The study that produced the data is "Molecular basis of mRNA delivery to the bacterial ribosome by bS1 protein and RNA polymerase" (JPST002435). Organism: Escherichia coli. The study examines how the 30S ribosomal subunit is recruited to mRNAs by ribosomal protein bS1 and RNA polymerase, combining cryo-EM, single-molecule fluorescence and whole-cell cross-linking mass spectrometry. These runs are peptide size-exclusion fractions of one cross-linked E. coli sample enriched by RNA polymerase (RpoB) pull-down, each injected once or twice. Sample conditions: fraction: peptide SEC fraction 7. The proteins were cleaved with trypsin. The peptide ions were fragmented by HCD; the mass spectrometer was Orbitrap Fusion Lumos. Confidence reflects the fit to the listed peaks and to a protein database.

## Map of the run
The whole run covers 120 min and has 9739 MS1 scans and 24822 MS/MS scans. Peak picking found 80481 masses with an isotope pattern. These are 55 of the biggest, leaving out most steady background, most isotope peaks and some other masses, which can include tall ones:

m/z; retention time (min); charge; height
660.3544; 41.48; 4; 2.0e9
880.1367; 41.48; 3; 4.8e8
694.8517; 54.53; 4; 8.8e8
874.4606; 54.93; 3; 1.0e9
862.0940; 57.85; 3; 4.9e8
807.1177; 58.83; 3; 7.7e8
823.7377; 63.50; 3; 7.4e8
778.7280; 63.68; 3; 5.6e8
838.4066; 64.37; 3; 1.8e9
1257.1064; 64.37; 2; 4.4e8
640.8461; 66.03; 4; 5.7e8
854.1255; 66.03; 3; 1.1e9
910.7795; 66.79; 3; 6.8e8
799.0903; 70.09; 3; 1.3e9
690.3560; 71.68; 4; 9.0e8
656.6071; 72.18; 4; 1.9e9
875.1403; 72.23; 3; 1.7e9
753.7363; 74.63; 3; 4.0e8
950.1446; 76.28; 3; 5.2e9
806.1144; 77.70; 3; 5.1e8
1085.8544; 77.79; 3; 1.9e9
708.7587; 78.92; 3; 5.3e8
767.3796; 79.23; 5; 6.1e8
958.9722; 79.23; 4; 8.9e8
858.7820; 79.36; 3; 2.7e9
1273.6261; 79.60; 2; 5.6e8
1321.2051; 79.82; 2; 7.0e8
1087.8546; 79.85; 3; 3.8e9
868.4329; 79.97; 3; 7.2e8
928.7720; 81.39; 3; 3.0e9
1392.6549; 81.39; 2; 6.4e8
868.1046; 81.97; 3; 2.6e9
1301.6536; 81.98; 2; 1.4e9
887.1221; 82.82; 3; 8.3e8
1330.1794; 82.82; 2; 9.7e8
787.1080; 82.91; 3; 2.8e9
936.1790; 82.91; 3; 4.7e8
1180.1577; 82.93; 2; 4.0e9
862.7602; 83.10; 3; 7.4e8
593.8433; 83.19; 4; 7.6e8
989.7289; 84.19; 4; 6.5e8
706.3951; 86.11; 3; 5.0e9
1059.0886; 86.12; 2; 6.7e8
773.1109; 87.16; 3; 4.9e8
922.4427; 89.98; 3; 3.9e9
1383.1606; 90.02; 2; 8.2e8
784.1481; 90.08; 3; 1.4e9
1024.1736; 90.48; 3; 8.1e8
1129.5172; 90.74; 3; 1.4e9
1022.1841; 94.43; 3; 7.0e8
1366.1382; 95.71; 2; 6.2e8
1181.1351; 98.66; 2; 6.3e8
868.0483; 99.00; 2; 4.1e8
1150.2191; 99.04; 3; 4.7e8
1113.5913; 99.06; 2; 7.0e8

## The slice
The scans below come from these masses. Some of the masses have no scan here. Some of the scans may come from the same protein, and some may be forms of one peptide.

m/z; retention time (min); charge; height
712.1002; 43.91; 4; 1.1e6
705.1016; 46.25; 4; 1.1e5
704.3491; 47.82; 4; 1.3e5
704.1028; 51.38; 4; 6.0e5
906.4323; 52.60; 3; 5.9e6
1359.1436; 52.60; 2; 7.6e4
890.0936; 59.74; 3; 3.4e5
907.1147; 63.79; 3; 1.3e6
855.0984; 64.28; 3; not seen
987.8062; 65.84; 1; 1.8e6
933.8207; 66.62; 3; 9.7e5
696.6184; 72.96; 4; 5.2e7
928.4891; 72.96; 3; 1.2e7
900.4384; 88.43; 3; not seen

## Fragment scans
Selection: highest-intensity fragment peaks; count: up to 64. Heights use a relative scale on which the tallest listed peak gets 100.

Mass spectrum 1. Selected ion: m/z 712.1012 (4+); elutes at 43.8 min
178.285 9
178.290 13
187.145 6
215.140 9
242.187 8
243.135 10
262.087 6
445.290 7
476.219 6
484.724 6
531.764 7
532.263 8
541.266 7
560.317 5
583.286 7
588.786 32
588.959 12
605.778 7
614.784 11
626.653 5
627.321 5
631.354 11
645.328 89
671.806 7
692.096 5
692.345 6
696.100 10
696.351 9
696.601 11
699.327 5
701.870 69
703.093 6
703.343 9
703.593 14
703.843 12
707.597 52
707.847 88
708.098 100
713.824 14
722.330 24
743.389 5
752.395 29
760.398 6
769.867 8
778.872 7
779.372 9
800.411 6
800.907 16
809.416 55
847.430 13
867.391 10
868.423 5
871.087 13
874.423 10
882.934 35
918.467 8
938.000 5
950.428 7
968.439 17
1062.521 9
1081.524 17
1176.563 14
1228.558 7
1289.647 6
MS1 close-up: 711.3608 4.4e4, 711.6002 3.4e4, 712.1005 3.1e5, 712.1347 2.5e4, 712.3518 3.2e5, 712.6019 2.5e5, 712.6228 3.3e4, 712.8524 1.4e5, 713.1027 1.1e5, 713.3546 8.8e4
Matched peaks: 215.140 is a2, 243.135 is b2, 262.087 is int M[Oxidation]N, 445.290 is y4, 476.219 is int TLM[Oxidation]N, 484.724 is b7++, 531.764 is y11++, 532.263 is b8-H2O++, 541.266 is b8++, 560.317 is y5, 588.786 is y12++, 588.959 is y17+++, 605.778 is b9-H2O++, 614.784 is b9++, 626.653 is y18+++, 631.354 is y6, 645.328 is y13++, 671.806 is b10++, 696.100 is prec-CH4SO++++, 696.351 is prec-CH4SO++++ 13C, 696.601 is prec-CH4SO++++ 13C2, 701.870 is y14++, 707.597 is prec-H2O++++, 707.847 is prec-NH3++++, 708.098 is prec-NH3++++ 13C, 722.330 is b11++, 743.389 is y15-H2O++, 752.395 is y15++, 760.398 is y7, 769.867 is b12-H2O++, 778.872 is b12++, 779.372 is b12++ 13C, 800.411 is y16-H2O++, 800.907 is y16-NH3++, 809.416 is y16++, 847.430 is y8, 867.391 is b6, 868.423 is y23+++, 874.423 is y17-NH3++, 882.934 is y17++, 918.467 is y9, 950.428 is b7-H2O, 968.439 is b7, 1062.521 is y11, 1081.524 is b8, 1176.563 is y12, 1228.558 is b9, 1289.647 is y13
Suggested sequence: IEKDW[Dioxidation]YTLM[Oxidation]NTIINGSASEADAARK, probability 85%
From: Stringent starvation protein A (sspA, P0ACA5)

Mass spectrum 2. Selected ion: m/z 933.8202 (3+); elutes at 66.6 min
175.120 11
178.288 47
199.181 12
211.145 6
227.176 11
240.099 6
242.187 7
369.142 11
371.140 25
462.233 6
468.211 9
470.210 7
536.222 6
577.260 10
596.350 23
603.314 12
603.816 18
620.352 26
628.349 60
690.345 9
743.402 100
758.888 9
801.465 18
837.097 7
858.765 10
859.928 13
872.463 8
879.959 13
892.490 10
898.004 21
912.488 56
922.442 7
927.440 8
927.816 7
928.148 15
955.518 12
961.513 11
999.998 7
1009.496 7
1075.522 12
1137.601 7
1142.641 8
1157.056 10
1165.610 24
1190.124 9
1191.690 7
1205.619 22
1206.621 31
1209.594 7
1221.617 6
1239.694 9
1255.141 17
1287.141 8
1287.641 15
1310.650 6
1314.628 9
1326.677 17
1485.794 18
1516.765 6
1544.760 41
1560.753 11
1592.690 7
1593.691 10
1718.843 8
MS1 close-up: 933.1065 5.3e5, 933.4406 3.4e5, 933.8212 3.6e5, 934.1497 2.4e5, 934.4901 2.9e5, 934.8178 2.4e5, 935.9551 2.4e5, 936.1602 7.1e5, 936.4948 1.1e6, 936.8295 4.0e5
Matched peaks: 175.120 is y1, 199.181 is a2, 227.176 is b2, 596.350 is y11-CH4SO++, 628.349 is y11++, 801.465 is y7, 912.488 is prec-CH4SO+++, 927.816 is prec-H2O+++, 928.148 is prec-NH3+++, 961.513 is y16++, 999.998 is b16++, 1191.690 is y11-CH4SO, 1221.617 is y20++, 1255.141 is y21-CH4SO++, 1287.141 is y21++, 1287.641 is y21++ 13C, 1310.650 is b10, 1516.765 is a12, 1544.760 is b12
Suggested sequence: IIMEYLDERFPHPPLM[Oxidation]PVYPVAR, probability 75% / IIM[Oxidation]EYLDERFPHPPLMPVYPVAR, probability 5%
The site of the modification is ambiguous.
From: Stringent starvation protein A (sspA, P0ACA5)

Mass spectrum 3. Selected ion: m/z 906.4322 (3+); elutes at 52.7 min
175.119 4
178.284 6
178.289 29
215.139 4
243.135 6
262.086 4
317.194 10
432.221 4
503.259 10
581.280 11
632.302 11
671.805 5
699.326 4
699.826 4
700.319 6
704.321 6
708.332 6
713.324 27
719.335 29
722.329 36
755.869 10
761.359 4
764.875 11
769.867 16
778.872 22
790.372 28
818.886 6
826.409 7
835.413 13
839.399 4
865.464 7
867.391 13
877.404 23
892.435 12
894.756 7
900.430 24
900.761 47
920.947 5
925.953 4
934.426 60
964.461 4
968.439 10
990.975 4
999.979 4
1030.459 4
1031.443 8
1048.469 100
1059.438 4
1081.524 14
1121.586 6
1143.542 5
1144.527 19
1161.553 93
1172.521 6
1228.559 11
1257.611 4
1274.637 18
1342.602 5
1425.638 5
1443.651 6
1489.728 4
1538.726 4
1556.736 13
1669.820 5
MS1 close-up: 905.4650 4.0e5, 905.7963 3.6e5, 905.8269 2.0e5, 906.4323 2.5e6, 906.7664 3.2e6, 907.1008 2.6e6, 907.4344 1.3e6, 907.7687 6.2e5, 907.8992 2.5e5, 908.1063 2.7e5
Against scan 1, the neutral mass is about 128.10 Da lighter. Recurring here: that scan's b2, b6, b7, b8, b9, b10++, b11++ and b12++. Shifted by that mass: that scan's y4 to 317.194 (y3 here), y5 to 432.221 (y4 here), y6 to 503.259 (y5 here), y7 to 632.302 (y6 here), y8 to 719.335 (y7 here).
Matched peaks: 175.119 is y1, 215.139 is a2, 243.135 is b2, 262.086 is int M[Oxidation]N, 317.194 is y3, 432.221 is y4, 503.259 is y5, 581.280 is y12++, 632.302 is y6, 671.805 is b10++, 704.321 is b5, 713.324 is b11-H2O++, 719.335 is y7, 722.329 is b11++, 769.867 is b12-H2O++, 778.872 is b12++, 790.372 is y8, 818.886 is y16++, 826.409 is b13-H2O++, 835.413 is b13++, 839.399 is a6, 867.391 is b6, 877.404 is y9, 892.435 is b14++, 900.430 is prec-H2O+++, 900.761 is prec-NH3+++, 920.947 is b15++, 925.953 is y18++, 934.426 is y10, 964.461 is b16++, 968.439 is b7, 990.975 is b17-H2O++, 999.979 is b17++, 1030.459 is y11-H2O, 1031.443 is y11-NH3, 1048.469 is y11, 1081.524 is b8, 1143.542 is b20++, 1144.527 is y12-NH3, 1161.553 is y12, 1228.559 is b9, 1257.611 is y13-NH3, 1274.637 is y13, 1342.602 is b10, 1425.638 is b11-H2O, 1443.651 is b11, 1489.728 is y15, 1538.726 is b12-H2O, 1556.736 is b12, 1669.820 is b13
Suggested sequence: IEKDW[Dioxidation]YTLM[Oxidation]NTIINGSASEADAAR, probability 85%
From: Stringent starvation protein A (sspA, P0ACA5)

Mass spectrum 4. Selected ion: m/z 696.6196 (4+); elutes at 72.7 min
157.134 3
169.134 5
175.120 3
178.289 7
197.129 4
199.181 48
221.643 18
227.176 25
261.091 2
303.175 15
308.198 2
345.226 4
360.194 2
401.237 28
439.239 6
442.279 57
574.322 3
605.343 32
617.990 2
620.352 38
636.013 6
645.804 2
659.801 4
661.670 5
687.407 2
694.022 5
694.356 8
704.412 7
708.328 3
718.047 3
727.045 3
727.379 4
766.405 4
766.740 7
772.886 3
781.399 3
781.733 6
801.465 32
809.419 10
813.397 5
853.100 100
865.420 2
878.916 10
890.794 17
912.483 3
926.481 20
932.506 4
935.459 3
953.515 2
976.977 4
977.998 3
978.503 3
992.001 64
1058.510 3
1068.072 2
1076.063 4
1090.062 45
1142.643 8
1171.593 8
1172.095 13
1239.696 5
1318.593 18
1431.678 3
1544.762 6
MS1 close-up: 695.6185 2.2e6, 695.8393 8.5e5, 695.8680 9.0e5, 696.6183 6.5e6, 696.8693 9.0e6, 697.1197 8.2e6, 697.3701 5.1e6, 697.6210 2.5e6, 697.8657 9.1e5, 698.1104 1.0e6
Matched peaks: 169.134 is int PV-CO, 175.120 is y1, 197.129 is int PV, 199.181 is a2, 221.643 is y4++, 227.176 is b2, 261.091 is int ME, 303.175 is y5++, 308.198 is int PPL, 345.226 is y3, 360.194 is int PVY, 401.237 is y7++, 439.239 is int PPLM, 442.279 is y4, 605.343 is y5, 617.990 is b15+++, 620.352 is y11++, 636.013 is y16+++, 661.670 is b16+++, 694.022 is b17+++, 694.356 is b17+++ 13C, 704.412 is y6, 727.045 is b18+++, 727.379 is b18+++ 13C, 766.405 is y19+++, 766.740 is y19+++ 13C, 772.886 is b12++, 781.399 is b19+++, 781.733 is b19+++ 13C, 801.465 is y7, 809.419 is y20+++, 853.100 is y21+++, 890.794 is y22+++, 926.481 is b15++, 932.506 is y8, 953.515 is y16++, 992.001 is b16++, 1090.062 is b18++, 1142.643 is y10, 1171.593 is b19++, 1172.095 is b19++ 13C, 1239.696 is y11, 1544.762 is b12
Suggested sequence: IIMEYLDERFPHPPLMPVYPVAR, probability 99%
From: Stringent starvation protein A (sspA, P0ACA5)

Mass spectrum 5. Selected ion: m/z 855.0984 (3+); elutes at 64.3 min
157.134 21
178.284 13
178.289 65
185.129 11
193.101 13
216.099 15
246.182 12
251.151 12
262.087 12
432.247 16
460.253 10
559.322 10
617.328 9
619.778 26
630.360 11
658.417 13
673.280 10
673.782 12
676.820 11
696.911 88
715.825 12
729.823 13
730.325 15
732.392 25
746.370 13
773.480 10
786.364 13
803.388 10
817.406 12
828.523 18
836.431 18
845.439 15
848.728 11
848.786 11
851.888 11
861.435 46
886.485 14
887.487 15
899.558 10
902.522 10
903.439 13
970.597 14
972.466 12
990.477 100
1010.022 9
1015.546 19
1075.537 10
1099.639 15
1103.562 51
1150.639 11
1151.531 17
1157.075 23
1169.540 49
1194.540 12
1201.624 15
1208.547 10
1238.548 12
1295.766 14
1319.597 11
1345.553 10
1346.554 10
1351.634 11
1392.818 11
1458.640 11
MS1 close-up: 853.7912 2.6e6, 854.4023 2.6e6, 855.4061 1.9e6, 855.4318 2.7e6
Matched peaks: 251.151 is b2, 617.328 is y5, 746.370 is y6, 803.388 is b13++, 817.406 is y20+++, 836.431 is y14++, 845.439 is y7, 1010.022 is y17++, 1015.546 is y9, 1075.537 is y18++, 1157.075 is y19++, 1201.624 is y10
Suggested sequence: IHYMPHIQVENWGLVEALEER, probability 90%
From: N-acetylglucosamine repressor (nagC, P0AF22)

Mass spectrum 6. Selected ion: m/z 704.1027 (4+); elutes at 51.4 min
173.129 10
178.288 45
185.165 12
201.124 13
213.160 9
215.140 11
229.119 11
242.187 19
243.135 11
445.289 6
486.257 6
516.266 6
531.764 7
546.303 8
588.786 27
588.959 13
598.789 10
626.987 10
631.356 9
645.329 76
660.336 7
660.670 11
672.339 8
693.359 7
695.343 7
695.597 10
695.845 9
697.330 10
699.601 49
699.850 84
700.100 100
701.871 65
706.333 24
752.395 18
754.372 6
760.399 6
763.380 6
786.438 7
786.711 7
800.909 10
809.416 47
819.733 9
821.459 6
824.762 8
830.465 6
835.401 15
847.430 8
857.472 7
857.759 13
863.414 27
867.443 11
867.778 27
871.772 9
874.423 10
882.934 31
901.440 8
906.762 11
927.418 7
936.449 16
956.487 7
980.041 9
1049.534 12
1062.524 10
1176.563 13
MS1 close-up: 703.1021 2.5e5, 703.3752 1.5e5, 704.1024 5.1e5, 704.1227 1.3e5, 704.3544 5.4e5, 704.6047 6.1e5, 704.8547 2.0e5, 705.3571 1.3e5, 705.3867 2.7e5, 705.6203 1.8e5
Against scan 1, this peptide measures about 31.99 Da lighter. Shared peaks include scan 1's y12, y12++, y13++, y14++, y15++, y16++, y17++ and y17+++. Shifted by that mass, divided by the ion's charge: that scan's b6 to 835.401, b7 to 936.449, b8 to 1049.534, b9++ to 598.789, b11++ to 706.333.
Matched peaks: 215.140 is a2, 243.135 is b2, 445.289 is y4, 486.257 is b4, 516.266 is b8-H2O++, 531.764 is y11++, 588.786 is y12++, 588.959 is y17+++, 598.789 is b9++, 631.356 is y6, 645.329 is y13++, 660.336 is y19+++, 660.670 is y19+++ 13C, 672.339 is b5, 693.359 is y14-NH3++, 697.330 is b11-H2O++, 699.601 is prec-H2O++++, 699.850 is prec-NH3++++, 700.100 is prec-NH3++++ 13C, 701.871 is y14++, 706.333 is b11++, 752.395 is y15++, 760.399 is y7, 800.909 is y16-NH3++, 809.416 is y16++, 835.401 is b6, 847.430 is y8, 857.759 is y23+++, 867.443 is b14-H2O++, 874.423 is y17-NH3++, 882.934 is y17++, 901.440 is y9-NH3, 936.449 is b7, 1049.534 is b8, 1062.524 is y11, 1176.563 is y12
Suggested sequence: IEKDWYTLM[Oxidation]NTIINGSASEADAARK, probability 99%
From: Stringent starvation protein A (sspA, P0ACA5)

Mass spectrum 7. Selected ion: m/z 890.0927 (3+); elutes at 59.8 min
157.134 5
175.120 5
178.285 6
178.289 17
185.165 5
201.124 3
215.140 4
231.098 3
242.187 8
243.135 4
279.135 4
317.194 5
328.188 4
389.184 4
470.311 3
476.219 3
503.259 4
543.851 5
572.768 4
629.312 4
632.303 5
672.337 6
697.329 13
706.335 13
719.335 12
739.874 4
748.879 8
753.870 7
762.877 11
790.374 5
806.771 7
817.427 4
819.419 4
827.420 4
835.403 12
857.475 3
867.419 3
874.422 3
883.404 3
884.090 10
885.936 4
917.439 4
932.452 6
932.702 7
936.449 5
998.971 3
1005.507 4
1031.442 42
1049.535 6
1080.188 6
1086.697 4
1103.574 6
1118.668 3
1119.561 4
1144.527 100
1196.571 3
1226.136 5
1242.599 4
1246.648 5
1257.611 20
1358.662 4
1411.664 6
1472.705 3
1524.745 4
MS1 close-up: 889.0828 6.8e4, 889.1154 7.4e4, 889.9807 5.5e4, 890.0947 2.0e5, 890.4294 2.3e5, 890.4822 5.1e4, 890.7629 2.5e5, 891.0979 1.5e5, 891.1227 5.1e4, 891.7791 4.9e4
Against scan 3, the neutral mass is about 49.02 Da lighter. Recurring here: scan 3's b2, y1, y3, y5, y6, y7 and y8.
Matched peaks: 175.120 is y1, 215.140 is a2, 243.135 is b2, 317.194 is y3, 476.219 is int TLM[Oxidation]N, 503.259 is y5, 572.768 is y12++, 629.312 is y13++, 632.303 is y6, 672.337 is b5, 697.329 is b11-H2O++, 706.335 is b11++, 719.335 is y7, 753.870 is b12-H2O++, 762.877 is b12++, 790.374 is y8, 819.419 is b13++, 835.403 is b6, 884.090 is prec-H2O+++, 917.439 is y18++, 936.449 is b7, 998.971 is y19++, 1031.442 is y11, 1049.535 is b8, 1144.527 is y12, 1196.571 is b9, 1257.611 is y13, 1358.662 is y14, 1411.664 is b11, 1472.705 is y15, 1524.745 is b12
Suggested sequence: IEKDWYTLM[Oxidation]NTIIN[Ammonia-loss]GSASEADAAR, probability 70%
From: Stringent starvation protein A (sspA, P0ACA5), if the peptide is right

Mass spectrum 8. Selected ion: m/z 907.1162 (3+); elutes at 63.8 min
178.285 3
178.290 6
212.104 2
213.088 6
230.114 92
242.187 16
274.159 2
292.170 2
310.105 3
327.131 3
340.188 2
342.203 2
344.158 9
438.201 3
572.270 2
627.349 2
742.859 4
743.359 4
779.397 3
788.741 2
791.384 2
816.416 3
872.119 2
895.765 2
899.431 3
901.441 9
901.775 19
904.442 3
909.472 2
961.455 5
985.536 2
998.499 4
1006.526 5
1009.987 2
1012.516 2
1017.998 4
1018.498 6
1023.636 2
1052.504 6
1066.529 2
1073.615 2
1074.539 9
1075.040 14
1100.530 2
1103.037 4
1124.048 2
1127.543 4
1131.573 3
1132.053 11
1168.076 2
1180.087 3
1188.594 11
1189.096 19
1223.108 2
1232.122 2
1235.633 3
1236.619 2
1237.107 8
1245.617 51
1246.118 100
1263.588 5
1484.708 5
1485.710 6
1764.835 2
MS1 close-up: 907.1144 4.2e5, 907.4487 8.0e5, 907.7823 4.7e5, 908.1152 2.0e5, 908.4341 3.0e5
Matched peaks: 212.104 is y2-H2O, 213.088 is y2-NH3, 230.114 is y2, 327.131 is y3-NH3, 342.203 is int DLI, 344.158 is y3, 438.201 is int PPQD, 572.270 is y5, 742.859 is b13++, 743.359 is b13++ 13C, 791.384 is b14++, 899.431 is b8, 901.441 is prec-NH3+++, 901.775 is prec-NH3+++ 13C, 961.455 is b17++, 998.499 is b9, 1017.998 is b18++, 1018.498 is b18++ 13C, 1074.539 is b19++, 1075.040 is b19++ 13C, 1127.543 is b10, 1132.053 is b20++, 1180.087 is b21-NH3++, 1188.594 is b21++, 1189.096 is b21++ 13C, 1235.633 is y11, 1236.619 is b22-H2O++, 1237.107 is b22-NH3++, 1245.617 is b22++, 1246.118 is b22++ 13C, 1484.708 is b13, 1485.710 is b13 13C
Suggested sequence: GVSFEIEHVEKDNPPQDLIDLNPN, probability 99%
From: Stringent starvation protein A (sspA, P0ACA5)

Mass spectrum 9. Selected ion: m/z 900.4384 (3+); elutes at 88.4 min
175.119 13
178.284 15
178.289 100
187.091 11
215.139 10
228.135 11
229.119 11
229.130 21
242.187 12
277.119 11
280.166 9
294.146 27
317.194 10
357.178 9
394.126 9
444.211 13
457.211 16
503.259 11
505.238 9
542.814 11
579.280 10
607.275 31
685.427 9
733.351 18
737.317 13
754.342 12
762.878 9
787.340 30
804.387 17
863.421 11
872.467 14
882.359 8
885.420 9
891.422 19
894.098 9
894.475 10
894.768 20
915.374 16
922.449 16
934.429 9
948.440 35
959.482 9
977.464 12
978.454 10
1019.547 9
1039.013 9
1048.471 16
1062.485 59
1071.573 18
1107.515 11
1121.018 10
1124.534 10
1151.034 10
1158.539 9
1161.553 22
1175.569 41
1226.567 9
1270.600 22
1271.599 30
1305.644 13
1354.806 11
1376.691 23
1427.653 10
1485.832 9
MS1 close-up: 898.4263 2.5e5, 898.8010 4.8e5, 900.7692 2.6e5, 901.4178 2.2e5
Matched peaks: 175.119 is y1, 215.139 is a2, 229.130 is y2-NH3, 317.194 is y3, 503.259 is y5, 579.280 is y12-H2O++, 733.351 is y7, 762.878 is b12++, 804.387 is y8, 891.422 is y9, 894.768 is prec-NH3+++, 948.440 is y10, 1062.485 is y11, 1158.539 is y12-NH3, 1175.569 is y12
Suggested sequence: IEKDWYTLM[Oxidation]NTIINGSASE[Methyl]ADAAR, probability 20% / IEKDW[Oxidation]YTLMNTIINGSASE[Methyl]ADAAR, probability 15%
The site of the modification is ambiguous.
From: Stringent starvation protein A (sspA, P0ACA5), if the peptide is right

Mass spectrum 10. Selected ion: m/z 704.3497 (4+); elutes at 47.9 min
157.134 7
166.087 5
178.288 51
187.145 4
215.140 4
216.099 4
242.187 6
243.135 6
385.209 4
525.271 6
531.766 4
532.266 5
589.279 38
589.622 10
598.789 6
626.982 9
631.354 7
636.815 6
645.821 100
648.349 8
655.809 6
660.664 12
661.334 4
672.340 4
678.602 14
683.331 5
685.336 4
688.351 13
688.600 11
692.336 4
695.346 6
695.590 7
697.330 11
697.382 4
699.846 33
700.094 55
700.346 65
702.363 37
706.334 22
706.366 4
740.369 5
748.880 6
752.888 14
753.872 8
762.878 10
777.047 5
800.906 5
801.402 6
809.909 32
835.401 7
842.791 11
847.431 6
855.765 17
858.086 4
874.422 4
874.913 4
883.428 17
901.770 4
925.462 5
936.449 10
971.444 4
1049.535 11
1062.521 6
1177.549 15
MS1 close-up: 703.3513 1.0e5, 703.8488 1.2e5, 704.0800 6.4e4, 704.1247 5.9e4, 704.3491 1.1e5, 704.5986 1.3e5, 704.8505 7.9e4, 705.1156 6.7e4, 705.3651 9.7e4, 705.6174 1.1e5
Against scan 6, the neutral mass is about 0.99 Da heavier. Shared peaks include scan 6's b7, b8, b9++, b11++, y6, y8, y11 and y11++. Shifted by that mass, divided by the ion's charge: scan 6's y12 to 1177.549, y12++ to 589.279, y13++ to 645.821, y14++ to 702.363, y15++ to 752.888.
Matched peaks: 215.140 is a2, 216.099 is int NT, 243.135 is b2, 525.271 is b8++, 531.766 is y11++, 532.266 is y11++ 13C, 589.279 is y12++, 598.789 is b9++, 626.982 is y18+++, 631.354 is y6, 636.815 is y13-H2O++, 645.821 is y13++, 655.809 is b10++, 660.664 is y19+++, 672.340 is b5, 688.351 is prec-CH4SO++++, 688.600 is prec-CH4SO++++ 13C, 697.330 is b11-H2O++, 699.846 is prec-H2O++++, 700.094 is prec-NH3++++, 700.346 is prec-NH3++++ 13C, 702.363 is y14++, 706.334 is b11++, 752.888 is y15++, 753.872 is b12-H2O++, 762.878 is b12++, 777.047 is y21+++, 800.906 is y16-H2O++, 801.402 is y16-NH3++, 809.909 is y16++, 835.401 is b6, 847.431 is y8, 858.086 is y23+++, 874.422 is y17-H2O++, 874.913 is y17-NH3++, 883.428 is y17++, 936.449 is b7, 1049.535 is b8, 1062.521 is y11, 1177.549 is y12
Suggested sequence: IEKDWYTLM[Oxidation]NTIIN[Deamidated]GSASEADAARK, probability 99%
From: Stringent starvation protein A (sspA, P0ACA5)

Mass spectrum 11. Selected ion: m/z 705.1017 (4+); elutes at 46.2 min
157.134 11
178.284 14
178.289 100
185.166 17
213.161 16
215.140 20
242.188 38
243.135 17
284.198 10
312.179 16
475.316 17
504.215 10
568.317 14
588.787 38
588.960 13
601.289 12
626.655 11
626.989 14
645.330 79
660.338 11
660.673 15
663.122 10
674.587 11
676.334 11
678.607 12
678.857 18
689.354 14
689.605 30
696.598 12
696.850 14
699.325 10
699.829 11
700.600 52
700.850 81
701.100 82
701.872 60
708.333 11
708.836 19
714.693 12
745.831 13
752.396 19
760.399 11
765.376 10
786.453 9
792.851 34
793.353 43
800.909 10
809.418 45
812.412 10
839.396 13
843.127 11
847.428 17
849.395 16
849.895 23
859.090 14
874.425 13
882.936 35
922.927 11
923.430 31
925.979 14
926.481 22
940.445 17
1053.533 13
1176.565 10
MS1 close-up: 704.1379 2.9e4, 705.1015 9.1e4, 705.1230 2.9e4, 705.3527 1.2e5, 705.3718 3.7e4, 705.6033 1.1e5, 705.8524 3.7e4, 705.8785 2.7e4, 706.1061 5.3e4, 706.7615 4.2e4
Relative to scan 6, this peptide measures about 4.00 Da heavier. Recurring here: that scan's y12++, y13++, y14++, y15++, y16++, y17++, y17+++ and y19+++. Moved by the same mass, divided by the ion's charge: that scan's b5 to 676.334, b6 to 839.396, b7 to 940.445, b8 to 1053.533, b11++ to 708.333.
Matched peaks: 215.140 is a2, 243.135 is b2, 588.787 is y12++, 588.960 is y17+++, 626.655 is y18+++, 626.989 is y18+++ 13C, 645.330 is y13++, 660.338 is y19+++, 660.673 is y19+++ 13C, 676.334 is b5, 699.325 is b11-H2O++, 699.829 is b11-H2O++ 13C, 700.600 is prec-H2O++++, 700.850 is prec-NH3++++, 701.100 is prec-NH3++++ 13C, 701.872 is y14++, 708.333 is b11++, 708.836 is b11++ 13C, 714.693 is y20+++, 752.396 is y15++, 760.399 is y7, 800.909 is y16-NH3++, 809.418 is y16++, 812.412 is b13-H2O++, 839.396 is b6, 847.428 is y8, 859.090 is y23+++, 874.425 is y17-NH3++, 882.936 is y17++, 940.445 is b7, 1053.533 is b8, 1176.565 is y12
Suggested sequence: IEKDW[Trp->Kynurenin]YTLM[Oxidation]NTIINGSASEADAARK, probability 85%
From: Stringent starvation protein A (sspA, P0ACA5)

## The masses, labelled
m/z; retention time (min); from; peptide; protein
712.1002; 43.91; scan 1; IEKDW[Dioxidation]YTLM[Oxidation]NTIINGSASEADAARK; sspA
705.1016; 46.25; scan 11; IEKDW[Trp->Kynurenin]YTLM[Oxidation]NTIINGSASEADAARK; sspA
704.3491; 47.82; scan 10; IEKDWYTLM[Oxidation]NTIIN[Deamidated]GSASEADAARK; sspA
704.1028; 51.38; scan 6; IEKDWYTLM[Oxidation]NTIINGSASEADAARK; sspA
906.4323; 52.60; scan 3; IEKDW[Dioxidation]YTLM[Oxidation]NTIINGSASEADAAR; sspA
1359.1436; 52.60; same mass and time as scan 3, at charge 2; IEKDW[Dioxidation]YTLM[Oxidation]NTIINGSASEADAAR; sspA
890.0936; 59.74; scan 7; IEKDWYTLM[Oxidation]NTIIN[Ammonia-loss]GSASEADAAR (uncertain); sspA, if the peptide is right
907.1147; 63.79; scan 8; GVSFEIEHVEKDNPPQDLIDLNPN; sspA
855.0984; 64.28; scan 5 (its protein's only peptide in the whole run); IHYMPHIQVENWGLVEALEER; nagC (rests on one peptide)
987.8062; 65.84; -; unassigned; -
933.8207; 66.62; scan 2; IIMEYLDERFPHPPLM[Oxidation]PVYPVAR (site uncertain); sspA
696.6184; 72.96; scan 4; IIMEYLDERFPHPPLMPVYPVAR; sspA
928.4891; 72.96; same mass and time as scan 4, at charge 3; IIMEYLDERFPHPPLMPVYPVAR; sspA
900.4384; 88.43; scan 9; IEKDWYTLM[Oxidation]NTIINGSASE[Methyl]ADAAR (only a guess); sspA, if the peptide is right

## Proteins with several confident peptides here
- Scans 1, 2, 3, 4, 6, 8, 10 and 11: 4 peptides of Stringent starvation protein A (sspA, P0ACA5). These scans cover residues 33-56, 74-96 and 106-130 of its 212 residues. Scans 7 and 9 may belong here too.